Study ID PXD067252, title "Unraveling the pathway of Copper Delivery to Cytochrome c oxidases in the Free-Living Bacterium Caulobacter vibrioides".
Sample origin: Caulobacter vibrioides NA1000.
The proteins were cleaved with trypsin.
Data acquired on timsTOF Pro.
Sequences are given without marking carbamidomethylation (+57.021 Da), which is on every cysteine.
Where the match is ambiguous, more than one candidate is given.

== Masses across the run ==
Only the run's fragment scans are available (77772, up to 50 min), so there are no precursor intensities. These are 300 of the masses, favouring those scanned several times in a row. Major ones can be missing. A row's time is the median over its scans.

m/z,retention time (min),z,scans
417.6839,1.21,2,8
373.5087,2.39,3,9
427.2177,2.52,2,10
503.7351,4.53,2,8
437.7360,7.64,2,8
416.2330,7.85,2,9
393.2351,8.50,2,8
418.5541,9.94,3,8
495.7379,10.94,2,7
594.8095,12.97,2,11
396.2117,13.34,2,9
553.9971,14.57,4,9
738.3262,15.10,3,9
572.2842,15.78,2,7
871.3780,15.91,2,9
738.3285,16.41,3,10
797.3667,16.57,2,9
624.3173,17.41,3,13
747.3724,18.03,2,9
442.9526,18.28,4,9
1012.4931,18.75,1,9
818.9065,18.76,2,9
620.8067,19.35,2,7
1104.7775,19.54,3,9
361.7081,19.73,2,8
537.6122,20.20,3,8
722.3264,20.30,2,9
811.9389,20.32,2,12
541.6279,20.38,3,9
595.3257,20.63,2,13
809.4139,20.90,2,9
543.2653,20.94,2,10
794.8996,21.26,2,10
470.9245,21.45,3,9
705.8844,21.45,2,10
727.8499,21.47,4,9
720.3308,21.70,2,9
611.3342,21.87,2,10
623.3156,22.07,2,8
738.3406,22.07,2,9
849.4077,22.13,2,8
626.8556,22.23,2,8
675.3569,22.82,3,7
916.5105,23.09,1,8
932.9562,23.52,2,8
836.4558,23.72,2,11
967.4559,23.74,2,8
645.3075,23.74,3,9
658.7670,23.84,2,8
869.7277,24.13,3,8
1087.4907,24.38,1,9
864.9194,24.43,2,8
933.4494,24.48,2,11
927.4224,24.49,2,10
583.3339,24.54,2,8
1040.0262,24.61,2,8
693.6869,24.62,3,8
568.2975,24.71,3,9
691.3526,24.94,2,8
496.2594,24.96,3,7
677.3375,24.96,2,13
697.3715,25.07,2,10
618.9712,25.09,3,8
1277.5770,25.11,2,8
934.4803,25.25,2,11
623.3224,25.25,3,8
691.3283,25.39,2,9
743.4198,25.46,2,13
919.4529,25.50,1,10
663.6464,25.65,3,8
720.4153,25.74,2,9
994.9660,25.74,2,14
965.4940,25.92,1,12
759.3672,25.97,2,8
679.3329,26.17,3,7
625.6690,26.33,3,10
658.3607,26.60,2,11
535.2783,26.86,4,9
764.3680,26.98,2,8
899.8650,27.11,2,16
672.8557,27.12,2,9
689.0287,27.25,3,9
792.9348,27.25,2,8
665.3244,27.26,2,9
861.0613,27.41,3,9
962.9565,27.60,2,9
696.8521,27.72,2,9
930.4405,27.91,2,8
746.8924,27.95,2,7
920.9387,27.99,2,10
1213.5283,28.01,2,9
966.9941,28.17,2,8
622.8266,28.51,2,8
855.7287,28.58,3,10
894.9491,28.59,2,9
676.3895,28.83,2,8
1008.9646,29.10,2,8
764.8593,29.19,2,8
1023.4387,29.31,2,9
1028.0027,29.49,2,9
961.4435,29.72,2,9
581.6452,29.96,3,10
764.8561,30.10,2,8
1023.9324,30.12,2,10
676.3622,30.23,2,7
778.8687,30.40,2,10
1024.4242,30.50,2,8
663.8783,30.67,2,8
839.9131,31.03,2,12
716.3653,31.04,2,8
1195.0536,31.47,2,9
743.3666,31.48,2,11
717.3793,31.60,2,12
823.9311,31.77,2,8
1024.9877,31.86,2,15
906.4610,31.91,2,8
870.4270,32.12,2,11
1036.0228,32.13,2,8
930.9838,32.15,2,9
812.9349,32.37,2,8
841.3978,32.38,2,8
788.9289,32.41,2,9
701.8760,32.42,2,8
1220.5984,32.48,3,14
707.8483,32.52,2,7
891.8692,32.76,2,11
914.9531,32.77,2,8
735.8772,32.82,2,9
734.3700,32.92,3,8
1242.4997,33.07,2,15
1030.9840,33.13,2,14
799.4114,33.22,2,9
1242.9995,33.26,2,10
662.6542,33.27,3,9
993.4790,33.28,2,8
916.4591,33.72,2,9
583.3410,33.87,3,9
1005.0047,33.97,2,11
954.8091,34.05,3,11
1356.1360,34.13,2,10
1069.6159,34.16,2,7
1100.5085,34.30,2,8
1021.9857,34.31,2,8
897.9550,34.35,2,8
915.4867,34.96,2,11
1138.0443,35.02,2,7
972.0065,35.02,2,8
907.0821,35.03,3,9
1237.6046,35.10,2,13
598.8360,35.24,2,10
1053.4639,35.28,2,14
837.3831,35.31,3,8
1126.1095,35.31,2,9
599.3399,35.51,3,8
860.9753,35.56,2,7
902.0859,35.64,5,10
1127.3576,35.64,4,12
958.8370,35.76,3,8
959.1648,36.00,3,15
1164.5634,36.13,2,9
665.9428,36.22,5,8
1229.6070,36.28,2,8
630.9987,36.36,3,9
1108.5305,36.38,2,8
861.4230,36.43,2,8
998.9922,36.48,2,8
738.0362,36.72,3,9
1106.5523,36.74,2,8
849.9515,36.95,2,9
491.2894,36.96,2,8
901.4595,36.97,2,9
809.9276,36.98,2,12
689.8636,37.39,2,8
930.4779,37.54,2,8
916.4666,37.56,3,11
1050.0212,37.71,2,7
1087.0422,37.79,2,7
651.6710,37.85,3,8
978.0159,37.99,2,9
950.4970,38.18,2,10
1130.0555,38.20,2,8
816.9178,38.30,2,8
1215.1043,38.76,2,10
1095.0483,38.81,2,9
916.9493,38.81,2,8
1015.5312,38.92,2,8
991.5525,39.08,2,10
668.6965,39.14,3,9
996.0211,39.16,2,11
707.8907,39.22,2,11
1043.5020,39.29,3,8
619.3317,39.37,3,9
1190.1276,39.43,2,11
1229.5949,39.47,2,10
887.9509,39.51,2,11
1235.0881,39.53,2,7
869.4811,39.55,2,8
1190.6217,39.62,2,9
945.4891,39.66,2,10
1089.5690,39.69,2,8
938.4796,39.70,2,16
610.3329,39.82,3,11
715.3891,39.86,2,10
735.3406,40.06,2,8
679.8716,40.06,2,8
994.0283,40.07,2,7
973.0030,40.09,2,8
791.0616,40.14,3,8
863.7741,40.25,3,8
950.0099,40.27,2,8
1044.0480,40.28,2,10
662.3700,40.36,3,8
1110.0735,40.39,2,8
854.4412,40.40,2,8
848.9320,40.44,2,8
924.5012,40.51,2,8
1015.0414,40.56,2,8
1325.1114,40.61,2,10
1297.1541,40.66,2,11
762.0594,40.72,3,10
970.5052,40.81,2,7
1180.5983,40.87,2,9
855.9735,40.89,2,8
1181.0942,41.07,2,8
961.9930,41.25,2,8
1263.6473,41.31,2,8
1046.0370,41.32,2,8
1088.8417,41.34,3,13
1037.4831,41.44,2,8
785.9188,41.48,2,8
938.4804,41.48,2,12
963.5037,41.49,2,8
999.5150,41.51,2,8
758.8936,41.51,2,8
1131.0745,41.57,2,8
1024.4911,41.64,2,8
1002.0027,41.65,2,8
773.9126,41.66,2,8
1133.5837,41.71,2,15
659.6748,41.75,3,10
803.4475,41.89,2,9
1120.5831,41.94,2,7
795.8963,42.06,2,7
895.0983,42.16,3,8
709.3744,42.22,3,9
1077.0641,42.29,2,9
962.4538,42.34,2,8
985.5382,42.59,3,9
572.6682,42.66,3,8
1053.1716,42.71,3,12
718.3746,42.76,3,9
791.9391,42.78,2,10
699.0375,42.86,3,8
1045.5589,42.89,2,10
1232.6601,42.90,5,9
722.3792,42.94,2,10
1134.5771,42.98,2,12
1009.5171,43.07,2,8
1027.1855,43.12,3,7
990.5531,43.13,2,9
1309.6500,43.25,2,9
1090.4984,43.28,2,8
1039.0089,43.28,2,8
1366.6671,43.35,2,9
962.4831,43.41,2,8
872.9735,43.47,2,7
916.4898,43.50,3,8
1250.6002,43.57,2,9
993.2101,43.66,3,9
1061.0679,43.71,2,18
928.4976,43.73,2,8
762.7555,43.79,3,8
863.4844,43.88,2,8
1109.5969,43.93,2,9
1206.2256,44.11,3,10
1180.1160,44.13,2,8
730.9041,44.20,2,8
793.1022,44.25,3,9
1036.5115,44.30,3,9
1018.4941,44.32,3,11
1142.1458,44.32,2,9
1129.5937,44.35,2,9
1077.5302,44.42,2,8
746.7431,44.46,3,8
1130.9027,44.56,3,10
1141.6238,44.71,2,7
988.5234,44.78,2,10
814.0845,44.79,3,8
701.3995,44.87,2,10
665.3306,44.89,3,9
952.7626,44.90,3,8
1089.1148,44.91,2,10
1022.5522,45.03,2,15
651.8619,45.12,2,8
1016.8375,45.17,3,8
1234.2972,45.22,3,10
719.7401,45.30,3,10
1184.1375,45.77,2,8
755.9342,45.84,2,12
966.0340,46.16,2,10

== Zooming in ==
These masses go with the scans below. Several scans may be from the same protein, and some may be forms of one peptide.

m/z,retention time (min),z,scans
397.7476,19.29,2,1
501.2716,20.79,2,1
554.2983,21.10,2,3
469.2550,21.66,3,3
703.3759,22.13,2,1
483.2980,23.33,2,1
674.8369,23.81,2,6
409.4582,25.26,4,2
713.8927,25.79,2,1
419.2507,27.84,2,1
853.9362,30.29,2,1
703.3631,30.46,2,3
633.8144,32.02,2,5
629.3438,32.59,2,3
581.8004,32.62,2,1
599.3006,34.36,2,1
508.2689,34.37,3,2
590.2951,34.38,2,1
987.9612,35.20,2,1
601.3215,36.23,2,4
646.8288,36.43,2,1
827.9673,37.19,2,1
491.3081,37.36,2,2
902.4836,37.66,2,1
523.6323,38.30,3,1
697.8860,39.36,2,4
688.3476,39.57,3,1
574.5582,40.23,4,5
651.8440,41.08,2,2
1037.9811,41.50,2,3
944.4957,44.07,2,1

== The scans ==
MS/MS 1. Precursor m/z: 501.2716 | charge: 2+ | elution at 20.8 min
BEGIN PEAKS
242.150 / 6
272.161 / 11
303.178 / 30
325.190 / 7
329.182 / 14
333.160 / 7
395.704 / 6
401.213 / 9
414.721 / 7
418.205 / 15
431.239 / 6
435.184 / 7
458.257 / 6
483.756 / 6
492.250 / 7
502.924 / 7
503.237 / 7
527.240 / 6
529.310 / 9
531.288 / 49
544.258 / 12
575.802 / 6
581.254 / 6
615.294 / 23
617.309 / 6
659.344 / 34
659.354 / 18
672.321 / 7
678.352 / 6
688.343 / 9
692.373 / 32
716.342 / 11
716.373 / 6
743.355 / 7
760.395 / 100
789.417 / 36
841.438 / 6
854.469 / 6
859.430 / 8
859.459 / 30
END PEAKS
What it could be:
1) AAVTQLDGAR	secure, 99%
Source protein: Sensory/regulatory protein RpfC (CCNA_03200, A0A0H3CB06)
Fragment assignments:
242.15: b3
272.16: internal AVT
303.18: y3
325.19: b4-H2O
329.18: internal VTQ
418.21: y4
531.29: y5
659.34: y6
760.40: y7
859.46: y8

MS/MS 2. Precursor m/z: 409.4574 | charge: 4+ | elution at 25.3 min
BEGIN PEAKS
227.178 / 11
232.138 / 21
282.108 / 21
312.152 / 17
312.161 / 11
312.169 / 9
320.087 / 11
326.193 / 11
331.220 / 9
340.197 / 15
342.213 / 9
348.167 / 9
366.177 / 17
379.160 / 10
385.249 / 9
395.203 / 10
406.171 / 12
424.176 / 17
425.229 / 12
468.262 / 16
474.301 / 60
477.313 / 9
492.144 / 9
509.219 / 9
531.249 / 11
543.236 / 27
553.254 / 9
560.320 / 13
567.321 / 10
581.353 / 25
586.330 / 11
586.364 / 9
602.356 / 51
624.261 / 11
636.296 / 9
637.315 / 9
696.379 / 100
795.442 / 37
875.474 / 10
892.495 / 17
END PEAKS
What it could be:
1) AEDKSPDPVDIHVGR	secure, 99%
Source protein: HipB-family transcriptional regulator (CCNA_02755, A0A0H3CBD7)
Fragment assignments:
232.14: y2
312.15: internal DPV
366.18: internal DIH
468.26: y4
531.25: b5
581.35: y5
637.32: internal PDPVDI
696.38: y6
795.44: y7
875.47: y8-NH3
892.50: y8

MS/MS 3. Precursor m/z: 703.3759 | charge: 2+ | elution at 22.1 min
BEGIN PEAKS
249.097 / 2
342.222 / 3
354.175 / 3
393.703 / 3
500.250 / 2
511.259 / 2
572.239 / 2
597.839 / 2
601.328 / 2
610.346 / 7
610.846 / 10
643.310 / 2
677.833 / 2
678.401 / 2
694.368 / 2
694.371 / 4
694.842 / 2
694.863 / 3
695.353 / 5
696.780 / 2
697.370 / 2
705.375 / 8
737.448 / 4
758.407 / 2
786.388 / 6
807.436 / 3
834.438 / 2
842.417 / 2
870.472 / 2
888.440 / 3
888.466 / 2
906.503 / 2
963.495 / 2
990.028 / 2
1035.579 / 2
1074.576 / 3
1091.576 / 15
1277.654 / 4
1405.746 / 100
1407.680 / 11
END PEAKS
What it could be:
1) DAKGGAVEFRVEK	probable, 90%
Source protein: Large ribosomal subunit protein uL1 (rplA, B8H0P3)
Fragment assignments:
354.18: b4-H2O
500.25: b6
601.33: y11-H2O++
610.35: y11++
610.85: y11++ 13C
678.40: y5
694.37: precursor-H2O++
694.86: precursor-NH3++
807.44: y6
906.50: y7
1074.58: y10-NH3
1091.58: y10
1405.75: precursor

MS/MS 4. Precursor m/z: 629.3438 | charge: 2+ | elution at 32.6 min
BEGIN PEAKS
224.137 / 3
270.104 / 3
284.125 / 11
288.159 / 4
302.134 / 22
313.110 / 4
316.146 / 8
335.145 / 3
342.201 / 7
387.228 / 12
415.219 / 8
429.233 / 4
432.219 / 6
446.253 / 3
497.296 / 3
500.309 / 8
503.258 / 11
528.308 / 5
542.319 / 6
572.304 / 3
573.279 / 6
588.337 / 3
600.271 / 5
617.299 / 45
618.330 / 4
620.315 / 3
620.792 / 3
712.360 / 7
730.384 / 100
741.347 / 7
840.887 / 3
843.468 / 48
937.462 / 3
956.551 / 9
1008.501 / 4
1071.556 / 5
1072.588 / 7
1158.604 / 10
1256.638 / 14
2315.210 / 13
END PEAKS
What it could be:
1) VSDLLLNAQER	secure, 99%
Source protein: Sensor protein DivL (divL, Q9RQQ9)
Fragment assignments:
284.13: b3-H2O
302.13: b3
342.20: internal DLL
415.22: b4
429.23: internal SDLL
432.22: y3
500.31: a5
503.26: y4
528.31: b5
600.27: y5-NH3
617.30: y5
730.38: y6
843.47: y7
956.55: y8
1158.60: y10

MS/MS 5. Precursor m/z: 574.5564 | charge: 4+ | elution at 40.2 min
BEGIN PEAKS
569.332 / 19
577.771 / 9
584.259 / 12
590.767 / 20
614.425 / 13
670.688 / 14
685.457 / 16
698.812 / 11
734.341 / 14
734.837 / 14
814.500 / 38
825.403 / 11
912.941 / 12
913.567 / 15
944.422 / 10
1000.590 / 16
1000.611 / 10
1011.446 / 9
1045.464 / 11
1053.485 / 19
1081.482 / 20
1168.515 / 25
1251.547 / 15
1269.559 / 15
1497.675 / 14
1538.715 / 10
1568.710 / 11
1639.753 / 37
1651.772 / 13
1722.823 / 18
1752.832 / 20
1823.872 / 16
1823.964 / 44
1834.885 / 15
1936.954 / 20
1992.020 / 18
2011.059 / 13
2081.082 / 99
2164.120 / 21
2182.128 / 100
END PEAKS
What it could be:
1) ITAWTGDRDAAHSVEAAIALVK	secure, 99%
Source protein: Large ribosomal subunit protein uL1 (rplA, B8H0P3)
Fragment assignments:
569.33: y11++
614.43: y6
670.69: y19+++
685.46: y7
814.50: y8
913.57: y9
1000.61: y10
1752.83: b17
1823.96: y18
1936.95: b19
1992.02: y19-H2O
2081.08: y20
2164.12: y21-H2O
2182.13: y21

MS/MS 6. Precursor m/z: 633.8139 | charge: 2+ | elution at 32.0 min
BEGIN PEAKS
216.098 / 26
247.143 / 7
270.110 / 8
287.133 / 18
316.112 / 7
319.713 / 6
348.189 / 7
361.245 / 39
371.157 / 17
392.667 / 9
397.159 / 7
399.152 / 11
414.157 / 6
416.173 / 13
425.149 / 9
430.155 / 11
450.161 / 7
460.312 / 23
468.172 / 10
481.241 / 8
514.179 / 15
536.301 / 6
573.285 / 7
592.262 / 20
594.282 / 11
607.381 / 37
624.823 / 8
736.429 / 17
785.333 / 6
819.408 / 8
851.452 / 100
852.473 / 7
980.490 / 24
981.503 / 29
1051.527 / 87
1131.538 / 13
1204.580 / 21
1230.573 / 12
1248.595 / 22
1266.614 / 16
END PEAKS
What it could be: no peptide assigned

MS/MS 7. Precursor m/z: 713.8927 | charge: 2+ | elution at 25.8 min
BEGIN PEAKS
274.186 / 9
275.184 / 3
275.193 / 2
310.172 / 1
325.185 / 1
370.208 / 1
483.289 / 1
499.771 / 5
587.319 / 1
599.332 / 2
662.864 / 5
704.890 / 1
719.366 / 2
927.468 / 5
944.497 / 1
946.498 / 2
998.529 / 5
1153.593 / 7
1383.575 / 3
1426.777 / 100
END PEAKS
What it could be:
1) GVVNLPSGTGRDVR	uncertain, 60%
Source protein: Large ribosomal subunit protein uL1 (rplA, B8H0P3), if the peptide is right
Fragment assignments:
274.19: y2
370.21: b4
483.29: b5
704.89: precursor-H2O++
927.47: y9-NH3
944.50: y9
1153.59: b12
1426.78: precursor

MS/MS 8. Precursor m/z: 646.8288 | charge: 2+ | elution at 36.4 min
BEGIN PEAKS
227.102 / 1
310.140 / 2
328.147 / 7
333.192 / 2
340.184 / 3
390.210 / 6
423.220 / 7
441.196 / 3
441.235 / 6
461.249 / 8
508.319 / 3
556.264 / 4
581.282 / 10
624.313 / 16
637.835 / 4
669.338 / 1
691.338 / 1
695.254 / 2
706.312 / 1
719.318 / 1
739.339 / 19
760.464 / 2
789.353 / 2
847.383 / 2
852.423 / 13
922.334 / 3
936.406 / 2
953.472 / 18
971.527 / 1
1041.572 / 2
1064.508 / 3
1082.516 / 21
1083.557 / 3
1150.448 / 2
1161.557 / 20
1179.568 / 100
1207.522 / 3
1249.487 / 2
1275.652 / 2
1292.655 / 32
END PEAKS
What it could be:
1) LPETIDYAGWK	secure, 99%
Source protein: Sensor protein DivL (divL, Q9RQQ9)
Fragment assignments:
227.10: internal PE
310.14: internal PET-H2O
328.15: internal PET
333.19: y2
340.18: b3
390.21: y3
423.22: b4-H2O
441.24: b4
461.25: y4
556.26: internal PETID
581.28: y10-H2O++
624.31: y5
669.34: b6
739.34: y6
852.42: y7
953.47: y8
1064.51: y9-H2O
1082.52: y9
1161.56: y10-H2O
1179.57: y10
1292.66: precursor

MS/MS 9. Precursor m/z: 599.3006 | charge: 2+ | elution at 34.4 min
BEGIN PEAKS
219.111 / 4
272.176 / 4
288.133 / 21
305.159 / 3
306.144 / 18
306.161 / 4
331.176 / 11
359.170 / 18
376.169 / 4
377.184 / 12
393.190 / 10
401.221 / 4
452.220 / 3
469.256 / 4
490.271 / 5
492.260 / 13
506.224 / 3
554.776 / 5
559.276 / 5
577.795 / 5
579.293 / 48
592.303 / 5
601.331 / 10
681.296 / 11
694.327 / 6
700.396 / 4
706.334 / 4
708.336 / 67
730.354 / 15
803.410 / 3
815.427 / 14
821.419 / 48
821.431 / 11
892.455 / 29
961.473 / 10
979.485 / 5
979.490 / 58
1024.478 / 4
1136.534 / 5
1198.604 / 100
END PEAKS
What it could be:
1) AFSAIESVSMR	secure, 99%
Source protein: HipB-family transcriptional regulator (CCNA_02755, A0A0H3CBD7)
Fragment assignments:
219.11: b2
288.13: b3-H2O
306.14: b3
306.16: y2
359.17: b4-H2O
376.17: y3-NH3
377.18: b4
393.19: y3
490.27: b5
492.26: y4
554.78: y10-H2O++
579.29: y5
706.33: b7
708.34: y6
803.41: y7-H2O
821.42: y7
892.46: b9
961.47: y9-H2O
979.49: y9

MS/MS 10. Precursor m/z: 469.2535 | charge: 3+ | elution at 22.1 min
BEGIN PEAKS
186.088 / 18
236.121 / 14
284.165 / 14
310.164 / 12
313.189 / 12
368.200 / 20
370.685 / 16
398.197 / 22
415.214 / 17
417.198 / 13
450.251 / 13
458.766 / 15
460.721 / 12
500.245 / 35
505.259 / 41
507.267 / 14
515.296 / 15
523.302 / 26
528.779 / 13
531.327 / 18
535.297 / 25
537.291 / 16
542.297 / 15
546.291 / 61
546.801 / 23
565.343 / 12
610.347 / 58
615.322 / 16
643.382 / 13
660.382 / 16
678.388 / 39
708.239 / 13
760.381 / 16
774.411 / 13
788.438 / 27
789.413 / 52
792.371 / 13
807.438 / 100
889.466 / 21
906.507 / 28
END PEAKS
The same neutral mass as scan 3, in a different charge state and at about the same time. Shared peaks include scan 3's b6, y5, y6, y7 and y11++.
What it could be:
1) DAKGGAVEFRVEK	secure, 99%
Source protein: Large ribosomal subunit protein uL1 (rplA, B8H0P3)
Fragment assignments:
186.09: internal GGA
500.25: b6
507.27: b10-H2O++
531.33: y4
537.29: y10-H2O++
546.29: y10++
610.35: y11++
660.38: y5-H2O
678.39: y5
789.41: y6-H2O
807.44: y6
889.47: y7-NH3
906.51: y7

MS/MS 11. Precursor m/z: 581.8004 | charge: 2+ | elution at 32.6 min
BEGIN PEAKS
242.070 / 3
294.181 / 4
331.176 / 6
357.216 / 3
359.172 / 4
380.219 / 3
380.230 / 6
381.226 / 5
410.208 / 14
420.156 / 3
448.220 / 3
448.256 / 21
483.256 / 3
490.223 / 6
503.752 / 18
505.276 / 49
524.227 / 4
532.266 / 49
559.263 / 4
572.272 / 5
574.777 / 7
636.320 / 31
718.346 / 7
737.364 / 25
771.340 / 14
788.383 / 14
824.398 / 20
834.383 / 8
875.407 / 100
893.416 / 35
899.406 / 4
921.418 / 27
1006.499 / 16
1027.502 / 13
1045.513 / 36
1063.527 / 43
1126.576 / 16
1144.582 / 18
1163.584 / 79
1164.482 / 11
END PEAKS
What it could be:
1) VGLS(-h2o)STMGPGFK	favoured, 80%
2) VGLSS(-h2o)TMGPGFK	outside chance, 10%
Source protein: Large ribosomal subunit protein uL1 (rplA, B8H0P3)
Fragment assignments (best match):
294.18: y2
359.17: internal GPGF
448.26: y4
503.75: y10++
505.28: y5
532.27: y11++
636.32: y6
737.36: y7
824.40: y8
875.41: y9-H2O
893.42: y9
1006.50: y10
1045.51: y11-H2O
1063.53: y11

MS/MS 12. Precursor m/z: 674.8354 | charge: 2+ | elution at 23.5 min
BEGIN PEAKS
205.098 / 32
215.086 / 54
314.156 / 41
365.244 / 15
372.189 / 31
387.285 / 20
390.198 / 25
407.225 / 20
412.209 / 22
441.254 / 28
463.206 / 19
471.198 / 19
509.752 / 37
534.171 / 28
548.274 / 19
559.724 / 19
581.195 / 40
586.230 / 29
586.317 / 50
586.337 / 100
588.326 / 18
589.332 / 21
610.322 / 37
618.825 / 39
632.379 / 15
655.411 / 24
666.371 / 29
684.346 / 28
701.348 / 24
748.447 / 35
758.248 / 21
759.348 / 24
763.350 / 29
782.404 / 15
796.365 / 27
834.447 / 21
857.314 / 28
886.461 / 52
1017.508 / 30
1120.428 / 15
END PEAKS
What it could be:
1) MTVMGKDPVGEGK	probable, 90%
Source protein: Hot dog superfamily protein (CCNA_00216, A0A0H3C5E6)
Fragment assignments:
215.09: b2-H2O
314.16: b3-H2O
372.19: y4-H2O
390.20: y4
463.21: b4
586.32: y6
701.35: y7
763.35: b7
886.46: y9
1017.51: y10

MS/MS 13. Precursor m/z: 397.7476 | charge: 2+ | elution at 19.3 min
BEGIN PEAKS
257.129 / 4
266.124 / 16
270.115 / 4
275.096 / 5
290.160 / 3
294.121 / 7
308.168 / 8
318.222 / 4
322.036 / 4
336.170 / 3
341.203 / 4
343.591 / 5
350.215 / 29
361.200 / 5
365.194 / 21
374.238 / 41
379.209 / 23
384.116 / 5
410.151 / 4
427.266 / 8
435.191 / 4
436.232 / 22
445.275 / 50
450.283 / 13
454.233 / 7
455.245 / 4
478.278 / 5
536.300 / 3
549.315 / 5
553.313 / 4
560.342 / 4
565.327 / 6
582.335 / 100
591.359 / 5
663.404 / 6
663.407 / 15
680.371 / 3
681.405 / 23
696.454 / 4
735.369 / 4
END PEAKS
What it could be:
1) IVHAGIGK	secure, 99%
Source protein: Large ribosomal subunit protein uL1 (rplA, B8H0P3)
Fragment assignments:
266.12: internal HAG
308.17: internal VHA
341.20: y7++
350.22: b3
365.19: internal VHAG
374.24: y4
379.21: internal HAGI
445.28: y5
450.28: a5
478.28: b5
582.34: y6
591.36: b6
681.41: y7

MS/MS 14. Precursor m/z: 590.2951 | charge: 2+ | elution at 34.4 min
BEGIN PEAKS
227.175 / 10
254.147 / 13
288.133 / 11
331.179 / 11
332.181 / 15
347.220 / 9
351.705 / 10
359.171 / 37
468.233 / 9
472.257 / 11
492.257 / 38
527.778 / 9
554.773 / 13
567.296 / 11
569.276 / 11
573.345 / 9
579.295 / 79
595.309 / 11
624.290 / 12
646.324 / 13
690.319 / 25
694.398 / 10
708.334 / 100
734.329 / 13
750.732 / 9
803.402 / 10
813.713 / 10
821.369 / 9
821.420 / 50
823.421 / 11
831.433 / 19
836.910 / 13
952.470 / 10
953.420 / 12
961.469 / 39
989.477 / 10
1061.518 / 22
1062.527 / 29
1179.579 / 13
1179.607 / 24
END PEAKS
Relative to scan 9, this peptide measures about 18.01 Da lighter. The peaks in common include that scan's y4, y5, y6 and y7. Shifted by that mass: that scan's b3 to 288.13, b4 to 359.17, b5 to 472.26, y9 to 961.47.
What it could be:
1) AFS(-h2o)AIESVSMR	probable, 85%
Source protein: HipB-family transcriptional regulator (CCNA_02755, A0A0H3CBD7)
Fragment assignments:
254.15: internal S(-h2o)AI
288.13: b3
331.18: a4
359.17: b4
472.26: b5
492.26: y4
554.77: y10++
579.30: y5
690.32: y6-H2O
708.33: y6
803.40: y7-H2O
821.42: y7
961.47: y9
1179.58: precursor

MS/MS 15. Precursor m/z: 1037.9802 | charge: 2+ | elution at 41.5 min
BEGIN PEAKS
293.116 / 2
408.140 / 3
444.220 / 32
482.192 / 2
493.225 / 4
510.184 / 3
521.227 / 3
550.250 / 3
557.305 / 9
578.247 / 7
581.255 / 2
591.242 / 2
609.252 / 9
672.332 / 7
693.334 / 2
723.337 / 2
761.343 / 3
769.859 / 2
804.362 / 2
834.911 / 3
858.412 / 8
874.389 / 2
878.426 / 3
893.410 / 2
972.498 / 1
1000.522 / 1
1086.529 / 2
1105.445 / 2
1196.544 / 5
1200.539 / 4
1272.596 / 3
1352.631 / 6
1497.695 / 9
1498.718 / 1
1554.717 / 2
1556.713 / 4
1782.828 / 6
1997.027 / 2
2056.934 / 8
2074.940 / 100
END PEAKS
What it could be:
1) YEDLGPQADDLWDLPDGR	probable, 90%
Source protein: Sensor protein DivL (divL, Q9RQQ9)
Fragment assignments:
293.12: b2
408.14: b3
444.22: y4
521.23: b4
550.25: a5
557.31: y5
578.25: b5
672.33: y6
858.41: y7
874.39: b8
1086.53: y9
1272.60: y11
1497.70: y13
1554.72: y14
1782.83: y16
2074.94: precursor
Probably mixed in: SSDGYVIGVGANFDVSEAMR/2 at m/z 1037.48, with b5 510.18, b6 609.25, b9 878.43, y11 1196.54, y13 1352.63

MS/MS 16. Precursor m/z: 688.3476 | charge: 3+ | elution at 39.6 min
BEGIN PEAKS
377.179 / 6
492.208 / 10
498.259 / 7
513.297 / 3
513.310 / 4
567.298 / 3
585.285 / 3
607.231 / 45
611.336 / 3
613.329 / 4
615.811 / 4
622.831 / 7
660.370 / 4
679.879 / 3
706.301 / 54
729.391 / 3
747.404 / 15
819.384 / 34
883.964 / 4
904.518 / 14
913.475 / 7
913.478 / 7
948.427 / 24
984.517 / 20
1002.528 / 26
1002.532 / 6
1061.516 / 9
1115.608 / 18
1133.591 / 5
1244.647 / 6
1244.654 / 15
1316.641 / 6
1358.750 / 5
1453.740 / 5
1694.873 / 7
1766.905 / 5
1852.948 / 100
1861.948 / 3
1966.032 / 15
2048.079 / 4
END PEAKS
What it could be:
1) KLEAAFSPSALELVDDSDR	secure, 99%
Source protein: BolA protein (CCNA_03106, A0A0H3CAS4)
Fragment assignments:
377.18: y3
492.21: y4
498.26: internal PSALE
513.30: b5
607.23: y5
611.34: internal PSALEL
622.83: b12++
660.37: b6
706.30: y6
729.39: b7-H2O
747.40: b7
819.38: y7
913.48: b9-H2O
948.43: y8
984.52: b10-H2O
1002.53: b10
1061.52: y9
1115.61: b11
1244.65: b12
1316.64: y12
Probably mixed in: VISAQLDRDYPALEALYK/3 at m/z 689.03, with y8 904.52, y12 1453.74, y14 1694.87, y16 1852.95, y17 1966.03

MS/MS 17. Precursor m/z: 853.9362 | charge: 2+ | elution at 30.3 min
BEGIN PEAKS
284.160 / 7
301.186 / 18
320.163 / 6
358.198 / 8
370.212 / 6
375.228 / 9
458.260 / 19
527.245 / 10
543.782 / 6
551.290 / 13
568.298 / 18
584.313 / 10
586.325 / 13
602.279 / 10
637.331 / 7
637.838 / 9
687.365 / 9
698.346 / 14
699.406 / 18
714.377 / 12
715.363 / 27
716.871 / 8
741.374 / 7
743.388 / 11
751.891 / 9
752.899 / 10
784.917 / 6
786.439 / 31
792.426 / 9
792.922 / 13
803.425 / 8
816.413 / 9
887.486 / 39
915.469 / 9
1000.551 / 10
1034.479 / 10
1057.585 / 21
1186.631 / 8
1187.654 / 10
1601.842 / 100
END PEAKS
What it could be: unidentified

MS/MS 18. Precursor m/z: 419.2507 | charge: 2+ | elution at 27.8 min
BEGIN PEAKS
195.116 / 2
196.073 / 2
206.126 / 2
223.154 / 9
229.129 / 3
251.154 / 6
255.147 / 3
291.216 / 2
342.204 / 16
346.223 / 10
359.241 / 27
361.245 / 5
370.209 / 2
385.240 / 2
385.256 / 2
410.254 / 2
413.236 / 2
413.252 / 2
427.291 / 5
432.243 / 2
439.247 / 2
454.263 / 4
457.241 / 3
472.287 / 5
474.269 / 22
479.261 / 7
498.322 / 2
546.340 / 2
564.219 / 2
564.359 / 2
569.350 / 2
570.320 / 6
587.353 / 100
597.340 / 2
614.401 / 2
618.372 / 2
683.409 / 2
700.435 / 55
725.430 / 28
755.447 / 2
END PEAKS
What it could be:
1) HLLDLAR	secure, 98%
Source protein: HipB-family transcriptional regulator (CCNA_02755, A0A0H3CBD7)
Fragment assignments:
223.15: a2
229.13: y2-NH3
251.15: b2
342.20: y6-NH3++
346.22: b3-H2O
359.24: y3
457.24: y4-NH3
474.27: y4
479.26: b4
569.35: y5-H2O
570.32: y5-NH3
587.35: y5
683.41: y6-NH3
700.44: y6

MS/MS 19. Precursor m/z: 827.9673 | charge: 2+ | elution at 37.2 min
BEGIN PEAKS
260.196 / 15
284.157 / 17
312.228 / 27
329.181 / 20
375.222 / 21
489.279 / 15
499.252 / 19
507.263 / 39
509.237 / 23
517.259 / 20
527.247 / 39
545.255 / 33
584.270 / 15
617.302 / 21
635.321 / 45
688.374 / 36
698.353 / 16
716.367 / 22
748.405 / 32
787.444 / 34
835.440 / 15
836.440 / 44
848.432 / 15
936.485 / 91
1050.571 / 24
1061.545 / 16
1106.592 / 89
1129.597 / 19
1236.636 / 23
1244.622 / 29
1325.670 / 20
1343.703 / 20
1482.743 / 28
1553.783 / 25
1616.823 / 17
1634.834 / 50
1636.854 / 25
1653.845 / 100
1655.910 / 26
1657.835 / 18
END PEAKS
What it could be:
1) VLVVDDNLVNQTVAR	probable, 90%
Source protein: Sensory/regulatory protein RpfC (CCNA_03200, A0A0H3CB06)
Fragment assignments:
312.23: b3
688.37: y6
787.44: y7
1129.60: y10
1244.62: y11
1325.67: y12-H2O
1343.70: y12

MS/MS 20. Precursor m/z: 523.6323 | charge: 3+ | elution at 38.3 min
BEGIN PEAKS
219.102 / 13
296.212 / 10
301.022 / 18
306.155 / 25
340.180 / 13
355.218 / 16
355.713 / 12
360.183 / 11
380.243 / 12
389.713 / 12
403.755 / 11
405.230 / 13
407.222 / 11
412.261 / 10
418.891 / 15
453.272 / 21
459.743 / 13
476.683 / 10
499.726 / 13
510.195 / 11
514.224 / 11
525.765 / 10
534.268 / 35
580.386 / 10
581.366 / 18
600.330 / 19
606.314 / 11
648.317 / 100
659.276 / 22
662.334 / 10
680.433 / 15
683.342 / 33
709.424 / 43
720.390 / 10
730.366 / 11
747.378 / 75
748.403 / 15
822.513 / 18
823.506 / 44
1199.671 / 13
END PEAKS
What it could be:
1) LQKPIELVNEVMR	secure, 99%
Source protein: L,D-transpeptidase LdtD (ldtD, A0A0H3C6Z6)
Fragment assignments:
355.22: b6++
405.23: y3
453.27: internal PIEL
534.27: y4
580.39: b5
600.33: y10++
648.32: y5
709.42: b6
730.37: y6-NH3
747.38: y6
822.51: b7

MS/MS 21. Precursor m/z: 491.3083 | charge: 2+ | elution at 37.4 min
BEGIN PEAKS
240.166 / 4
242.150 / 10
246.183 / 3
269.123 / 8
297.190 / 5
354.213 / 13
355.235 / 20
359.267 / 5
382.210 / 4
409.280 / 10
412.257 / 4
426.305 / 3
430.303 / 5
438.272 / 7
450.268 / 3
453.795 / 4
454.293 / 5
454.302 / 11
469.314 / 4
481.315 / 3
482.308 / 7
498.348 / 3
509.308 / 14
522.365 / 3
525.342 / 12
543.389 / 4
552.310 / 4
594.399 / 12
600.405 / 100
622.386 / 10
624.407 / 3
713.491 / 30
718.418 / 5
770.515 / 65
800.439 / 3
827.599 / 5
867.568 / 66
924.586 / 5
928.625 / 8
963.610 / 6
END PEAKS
What it could be:
1) GGPGLGLALVK	secure, 99%
Source protein: Sensor protein DivL (divL, Q9RQQ9)
Fragment assignments:
242.15: internal GLA
246.18: y2
269.12: b4
354.21: a5
355.24: internal LGLA
359.27: y3
382.21: b5
430.30: y4
438.27: internal PGLGL
454.29: y10-NH3++
482.31: precursor-H2O++
509.31: internal PGLGLA
543.39: y5
552.31: b7
600.41: y6
713.49: y7
718.42: b9-H2O
770.52: y8
867.57: y9
924.59: y10

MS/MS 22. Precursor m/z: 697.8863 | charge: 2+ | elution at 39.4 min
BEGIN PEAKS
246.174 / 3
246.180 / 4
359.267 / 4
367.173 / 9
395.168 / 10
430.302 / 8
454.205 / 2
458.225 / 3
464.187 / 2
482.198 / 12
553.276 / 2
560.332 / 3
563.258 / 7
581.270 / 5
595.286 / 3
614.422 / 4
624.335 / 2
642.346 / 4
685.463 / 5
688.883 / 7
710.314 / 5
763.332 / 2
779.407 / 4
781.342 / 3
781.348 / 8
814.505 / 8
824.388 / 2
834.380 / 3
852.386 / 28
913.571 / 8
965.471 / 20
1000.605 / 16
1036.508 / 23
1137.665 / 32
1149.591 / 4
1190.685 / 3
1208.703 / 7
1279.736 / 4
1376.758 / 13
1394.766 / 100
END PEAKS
Compared with scan 5, this peptide measures about 900.44 Da lighter. The peaks in common include that scan's y6, y7, y8, y9 and y10. Shifted by that mass: that scan's b17 to 852.39 (b9 here), b19 to 1036.51 (b11 here).
What it could be:
1) DAAHSVEAAIALVK	secure, 99%
Source protein: Large ribosomal subunit protein uL1 (rplA, B8H0P3)
Fragment assignments:
246.18: y2
359.27: y3
367.17: a4
395.17: b4
430.30: y4
454.21: a5
464.19: b5-H2O
482.20: b5
553.28: a6
560.33: y11-H2O++
563.26: b6-H2O
581.27: b6
614.42: y6
685.46: y7
688.88: precursor-H2O++
710.31: b7
763.33: b8-H2O
781.35: b8
814.51: y8
824.39: a9
834.38: b9-H2O
852.39: b9
913.57: y9
965.47: b10
1000.61: y10
1036.51: b11
1137.67: y11
1149.59: b12
1190.69: y12-H2O
1208.70: y12
1279.74: y13
1394.77: precursor

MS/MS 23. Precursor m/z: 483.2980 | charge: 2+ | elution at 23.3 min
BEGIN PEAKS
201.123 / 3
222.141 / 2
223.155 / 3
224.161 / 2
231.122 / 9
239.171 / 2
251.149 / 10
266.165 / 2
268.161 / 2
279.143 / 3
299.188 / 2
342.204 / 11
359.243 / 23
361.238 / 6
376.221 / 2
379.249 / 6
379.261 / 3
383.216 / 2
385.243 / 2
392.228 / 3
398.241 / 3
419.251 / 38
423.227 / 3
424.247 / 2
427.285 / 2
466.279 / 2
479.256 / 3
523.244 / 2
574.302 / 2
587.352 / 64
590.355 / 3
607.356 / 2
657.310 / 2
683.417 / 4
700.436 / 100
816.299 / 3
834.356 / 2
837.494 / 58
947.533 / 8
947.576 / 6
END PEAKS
Relative to scan 18, this peptide measures about 128.09 Da heavier. Shared peaks include scan 18's y3, y5 and y6. Moved by the same mass: scan 18's b2 to 379.25 (b3 here), b4 to 607.36 (b5 here).
What it could be:
1) KHLLDLAR	secure, 99%
Source protein: HipB-family transcriptional regulator (CCNA_02755, A0A0H3CBD7)
Fragment assignments:
223.16: internal HL-CO
251.15: internal HL
266.17: b2
342.20: y6-NH3++
359.24: y3
361.24: b3-H2O
379.25: b3
419.25: y7++
587.35: y5
607.36: b5
683.42: y6-NH3
700.44: y6
837.49: y7

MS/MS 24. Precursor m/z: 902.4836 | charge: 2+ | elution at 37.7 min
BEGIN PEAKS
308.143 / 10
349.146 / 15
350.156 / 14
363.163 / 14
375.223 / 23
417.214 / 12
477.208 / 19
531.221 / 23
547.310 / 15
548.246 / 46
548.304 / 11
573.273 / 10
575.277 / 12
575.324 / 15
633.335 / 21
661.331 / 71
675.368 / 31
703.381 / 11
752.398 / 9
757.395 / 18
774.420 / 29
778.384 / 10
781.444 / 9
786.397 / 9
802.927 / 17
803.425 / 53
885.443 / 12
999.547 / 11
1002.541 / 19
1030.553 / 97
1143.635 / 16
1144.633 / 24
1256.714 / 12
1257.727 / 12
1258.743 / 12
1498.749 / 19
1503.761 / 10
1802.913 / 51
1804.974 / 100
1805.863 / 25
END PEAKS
What it could be:
1) AQYNALIQVQQATLDK	secure, 99%
Source protein: Sensor protein DivL (divL, Q9RQQ9)
Fragment assignments:
363.16: b3
375.22: y3
477.21: b4
531.22: b5-NH3
547.31: y5
548.25: b5
633.34: a6
661.33: b6
675.37: y6
757.40: b7-NH3
774.42: b7
786.40: y7-NH3
802.93: y14++
803.43: y7
885.44: b8-NH3
1030.55: y9
1143.64: y10
1256.71: y11
1257.73: y11 13C

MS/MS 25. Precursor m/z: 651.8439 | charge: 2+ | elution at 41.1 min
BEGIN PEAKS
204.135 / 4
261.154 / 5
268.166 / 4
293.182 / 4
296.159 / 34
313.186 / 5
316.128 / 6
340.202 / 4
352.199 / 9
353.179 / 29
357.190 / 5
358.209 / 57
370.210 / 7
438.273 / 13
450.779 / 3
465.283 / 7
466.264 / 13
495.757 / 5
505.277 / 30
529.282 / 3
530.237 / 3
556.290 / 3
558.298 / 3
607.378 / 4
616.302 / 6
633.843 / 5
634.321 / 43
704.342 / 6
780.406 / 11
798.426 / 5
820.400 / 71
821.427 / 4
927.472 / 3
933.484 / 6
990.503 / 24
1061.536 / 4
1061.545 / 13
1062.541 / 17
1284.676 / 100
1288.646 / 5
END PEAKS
What it could be:
1) QLAGLWEFPGGK	secure, 99%
Source protein: 8-oxo-dGTP diphosphatase (CCNA_00876, A0A0H3C810)
Fragment assignments:
204.14: y2
261.15: y3
296.16: b3-NH3
313.19: b3
316.13: internal WE
352.20: b4-H2O
353.18: b4-NH3
357.19: internal GLW
358.21: y4
370.21: b4
465.28: b5-H2O
466.26: b5-NH3
495.76: y9++
505.28: y5
616.30: y6-H2O
634.32: y6
780.41: b7-H2O
820.40: y7
927.47: b8-H2O
933.48: y8
990.50: y9
1061.55: y10
1062.54: y10 13C

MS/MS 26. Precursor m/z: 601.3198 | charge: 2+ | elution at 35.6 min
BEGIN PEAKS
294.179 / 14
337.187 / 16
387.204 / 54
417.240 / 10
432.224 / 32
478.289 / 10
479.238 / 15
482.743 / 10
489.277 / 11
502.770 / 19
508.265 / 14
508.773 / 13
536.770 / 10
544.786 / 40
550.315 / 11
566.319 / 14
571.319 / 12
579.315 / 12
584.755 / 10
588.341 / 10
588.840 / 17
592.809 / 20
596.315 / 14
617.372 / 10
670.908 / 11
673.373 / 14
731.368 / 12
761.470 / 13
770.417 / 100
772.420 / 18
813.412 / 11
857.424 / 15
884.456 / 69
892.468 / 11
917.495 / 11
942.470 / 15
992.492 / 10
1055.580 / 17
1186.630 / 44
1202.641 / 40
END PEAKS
What it could be:
1) FGLNPNGIVDR	probable, 90%
Source protein: L,D-transpeptidase LdtD (ldtD, A0A0H3C6Z6)
Fragment assignments:
337.19: y6++
432.22: b4
592.81: precursor-NH3++
673.37: y6
770.42: y7
813.41: b8
884.46: y8

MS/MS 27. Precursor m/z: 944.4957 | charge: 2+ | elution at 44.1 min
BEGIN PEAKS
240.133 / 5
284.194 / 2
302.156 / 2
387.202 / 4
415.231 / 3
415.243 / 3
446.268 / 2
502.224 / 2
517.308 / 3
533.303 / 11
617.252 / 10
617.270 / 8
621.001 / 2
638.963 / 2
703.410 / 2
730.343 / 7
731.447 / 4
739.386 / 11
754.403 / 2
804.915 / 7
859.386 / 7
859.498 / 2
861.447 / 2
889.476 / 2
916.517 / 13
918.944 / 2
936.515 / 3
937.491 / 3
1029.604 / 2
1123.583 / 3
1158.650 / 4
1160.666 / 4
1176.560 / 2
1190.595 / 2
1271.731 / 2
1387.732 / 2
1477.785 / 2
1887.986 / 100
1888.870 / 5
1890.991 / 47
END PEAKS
What it could be:
1) PAAFDDIEIGQVVSLGTR	secure, 99%
Source protein: Hot dog superfamily protein (CCNA_00216, A0A0H3C5E6)
Fragment assignments:
240.13: b3
387.20: b4
446.27: y4
502.22: b5
533.30: y5
617.25: b6
730.34: b7
731.45: y7
859.39: b8
859.50: y8
916.52: y9
1029.60: y10
1158.65: y11
1271.73: y12
1887.99: precursor

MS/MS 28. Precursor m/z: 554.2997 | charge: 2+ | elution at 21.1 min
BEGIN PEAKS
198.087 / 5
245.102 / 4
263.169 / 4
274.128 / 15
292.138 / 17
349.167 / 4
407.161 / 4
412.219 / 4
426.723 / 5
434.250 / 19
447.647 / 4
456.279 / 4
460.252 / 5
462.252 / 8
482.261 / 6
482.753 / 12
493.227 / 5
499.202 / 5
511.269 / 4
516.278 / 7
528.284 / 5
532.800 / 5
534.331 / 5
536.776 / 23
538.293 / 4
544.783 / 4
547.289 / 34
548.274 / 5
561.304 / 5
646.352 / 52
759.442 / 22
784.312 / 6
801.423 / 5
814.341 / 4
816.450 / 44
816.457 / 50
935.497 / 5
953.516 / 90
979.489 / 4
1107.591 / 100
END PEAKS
What it could be:
1) GPHGLVSVEGR	secure, 99%
Source protein: Sensor protein DivL (divL, Q9RQQ9)
Fragment assignments:
274.13: b3-H2O
292.14: b3
349.17: b4
434.25: a5
460.25: y4
462.25: b5
547.29: y5
561.30: b6
646.35: y6
759.44: y7
816.46: y8
935.50: y9-H2O
953.52: y9
1107.59: precursor

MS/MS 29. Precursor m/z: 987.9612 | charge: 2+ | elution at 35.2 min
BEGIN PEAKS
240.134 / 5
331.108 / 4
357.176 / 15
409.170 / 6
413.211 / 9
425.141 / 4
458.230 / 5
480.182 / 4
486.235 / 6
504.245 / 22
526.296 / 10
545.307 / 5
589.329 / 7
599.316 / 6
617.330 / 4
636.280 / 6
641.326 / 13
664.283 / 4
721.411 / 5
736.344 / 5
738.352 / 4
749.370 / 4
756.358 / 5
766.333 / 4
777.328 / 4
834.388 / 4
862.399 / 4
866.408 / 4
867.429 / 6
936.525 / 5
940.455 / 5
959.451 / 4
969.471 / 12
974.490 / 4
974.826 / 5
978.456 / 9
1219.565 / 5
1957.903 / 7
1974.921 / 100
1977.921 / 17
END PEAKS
What it could be:
1) GGELFLCTQNVDDLHEK	secure, 99%
Source protein: NAD-dependent protein deacylase (cobB, Q9A2S6)
Fragment assignments:
357.18: b4
413.21: y3
486.24: b5-H2O
504.25: b5
526.30: y4
589.33: a6
599.32: b6-H2O
617.33: b6
641.33: y5
736.34: y12++
738.35: y6-H2O
756.36: y6
866.41: y14++
959.45: y16++
969.47: y8
1219.57: b11
1974.92: precursor

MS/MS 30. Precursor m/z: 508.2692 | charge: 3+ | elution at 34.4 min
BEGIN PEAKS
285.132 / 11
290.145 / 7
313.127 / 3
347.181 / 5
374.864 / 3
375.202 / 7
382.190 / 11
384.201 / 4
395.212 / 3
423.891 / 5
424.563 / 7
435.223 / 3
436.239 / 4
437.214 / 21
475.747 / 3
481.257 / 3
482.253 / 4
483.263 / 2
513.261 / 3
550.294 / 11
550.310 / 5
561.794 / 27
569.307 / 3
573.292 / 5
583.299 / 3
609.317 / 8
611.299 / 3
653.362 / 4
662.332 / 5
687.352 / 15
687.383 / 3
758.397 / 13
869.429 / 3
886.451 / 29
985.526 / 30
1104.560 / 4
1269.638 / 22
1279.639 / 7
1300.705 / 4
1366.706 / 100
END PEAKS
What it could be:
1) GVPFHVQAHIFDR	secure, 99%
Source protein: Sensor protein DivL (divL, Q9RQQ9)
Fragment assignments:
285.13: internal FH
290.15: y2
384.20: internal FHV
435.22: y7-NH3++
437.21: y3
481.26: internal VPFH
550.29: y4
561.79: y9++
609.32: internal PFHVQ
687.35: y5
758.40: y6
869.43: y7-NH3
886.45: y7
985.53: y8
1104.56: y9-H2O
1269.64: y10
1366.71: y11

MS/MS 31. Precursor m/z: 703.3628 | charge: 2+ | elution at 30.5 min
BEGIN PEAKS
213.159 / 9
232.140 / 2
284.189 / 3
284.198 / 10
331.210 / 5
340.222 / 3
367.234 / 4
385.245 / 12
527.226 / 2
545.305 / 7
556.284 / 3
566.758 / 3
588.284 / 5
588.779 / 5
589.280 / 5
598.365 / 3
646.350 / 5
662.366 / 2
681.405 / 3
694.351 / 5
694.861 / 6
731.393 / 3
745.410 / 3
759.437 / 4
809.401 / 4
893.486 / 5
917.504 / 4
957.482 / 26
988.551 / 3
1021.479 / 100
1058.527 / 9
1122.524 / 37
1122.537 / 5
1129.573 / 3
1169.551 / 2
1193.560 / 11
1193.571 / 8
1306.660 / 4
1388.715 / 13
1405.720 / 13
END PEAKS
What it could be:
1) VIATPDM(ox)M(ox)ALVGR	secure, 99%
Source protein: Large ribosomal subunit protein uL1 (rplA, B8H0P3)
Fragment assignments:
213.16: b2
232.14: y2
284.20: b3
331.21: y3
367.23: b4-H2O
385.25: b4
588.28: y11-H2O++
588.78: y11-NH3++
589.28: y11-NH3++ 13C
598.37: y6-CH4SO
662.37: y6
694.35: precursor-H2O++
809.40: y7
957.48: y9-CH4SO
1021.48: y9
1058.53: y10-CH4SO
1122.52: y10
1129.57: y11-CH4SO
1193.56: y11
1306.66: y12
1405.72: precursor

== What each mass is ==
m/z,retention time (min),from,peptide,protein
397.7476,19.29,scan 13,IVHAGIGK,rplA
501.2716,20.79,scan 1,AAVTQLDGAR,Sensory/regulatory protein RpfC (A0A0H3CB06)
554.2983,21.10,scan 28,GPHGLVSVEGR,divL
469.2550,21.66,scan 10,DAKGGAVEFRVEK,rplA
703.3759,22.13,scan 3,DAKGGAVEFRVEK,rplA
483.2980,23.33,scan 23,KHLLDLAR,HipB-family transcriptional regulator (A0A0H3CBD7)
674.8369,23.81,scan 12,MTVMGKDPVGEGK,Hot dog superfamily protein (A0A0H3C5E6)
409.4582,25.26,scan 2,AEDKSPDPVDIHVGR,HipB-family transcriptional regulator (A0A0H3CBD7)
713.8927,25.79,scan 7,GVVNLPSGTGRDVR (uncertain),"rplA, if the peptide is right"
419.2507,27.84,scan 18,HLLDLAR,HipB-family transcriptional regulator (A0A0H3CBD7)
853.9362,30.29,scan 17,no label,-
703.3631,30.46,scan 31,VIATPDM(ox)M(ox)ALVGR,rplA
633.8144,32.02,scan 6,no label,-
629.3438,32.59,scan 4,VSDLLLNAQER,divL
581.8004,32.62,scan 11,VGLS(-h2o)STMGPGFK (site uncertain),rplA
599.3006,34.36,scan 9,AFSAIESVSMR,HipB-family transcriptional regulator (A0A0H3CBD7)
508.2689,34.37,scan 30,GVPFHVQAHIFDR,divL
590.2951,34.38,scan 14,AFS(-h2o)AIESVSMR,HipB-family transcriptional regulator (A0A0H3CBD7)
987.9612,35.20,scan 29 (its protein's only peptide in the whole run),GGELFLCTQNVDDLHEK,cobB (rests on one peptide)
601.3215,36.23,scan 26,FGLNPNGIVDR,ldtD
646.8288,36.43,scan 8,LPETIDYAGWK,divL
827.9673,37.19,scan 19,VLVVDDNLVNQTVAR,Sensory/regulatory protein RpfC (A0A0H3CB06)
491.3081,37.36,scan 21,GGPGLGLALVK,divL
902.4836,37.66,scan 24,AQYNALIQVQQATLDK,divL
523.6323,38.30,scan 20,LQKPIELVNEVMR,ldtD
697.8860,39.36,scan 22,DAAHSVEAAIALVK,rplA
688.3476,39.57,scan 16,KLEAAFSPSALELVDDSDR,BolA protein (A0A0H3CAS4)
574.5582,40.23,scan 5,ITAWTGDRDAAHSVEAAIALVK,rplA
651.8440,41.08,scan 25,QLAGLWEFPGGK,8-oxo-dGTP diphosphatase (A0A0H3C810)
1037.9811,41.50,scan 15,YEDLGPQADDLWDLPDGR,divL
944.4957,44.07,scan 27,PAAFDDIEIGQVVSLGTR,Hot dog superfamily protein (A0A0H3C5E6)

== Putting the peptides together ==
- Scans 1 and 19: 2 peptides of Sensory/regulatory protein RpfC (CCNA_03200, A0A0H3CB06). These scans cover residues 434-458 of its 574 residues.
- Scans 2, 9, 14, 18 and 23: 4 peptides of HipB-family transcriptional regulator (CCNA_02755, A0A0H3CBD7). These scans cover residues 2-16 and 108-126 of its 132 residues.
- Scans 3, 5, 10, 11, 13, 22 and 31: 6 peptides of Large ribosomal subunit protein uL1 (rplA, B8H0P3). These scans cover residues 8-29, 112-124, 153-165, 168-175 and 210-221 of its 229 residues. Scan 7 may belong here too.
- Scans 4, 8, 15, 21, 24, 28 and 30: 7 peptides of Sensor protein DivL (divL, Q9RQQ9). These scans cover residues 127-137, 335-345, 352-369, 398-413, 617-627, 699-711 and 718-728 of its 769 residues.
- Scans 12 and 27: 2 peptides of Hot dog superfamily protein (CCNA_00216, A0A0H3C5E6). These scans cover residues 2-19 and 90-102 of its 130 residues.
- Scans 20 and 26: 2 peptides of L,D-transpeptidase LdtD (ldtD, A0A0H3C6Z6). These scans cover residues 244-254 and 425-437 of its 502 residues.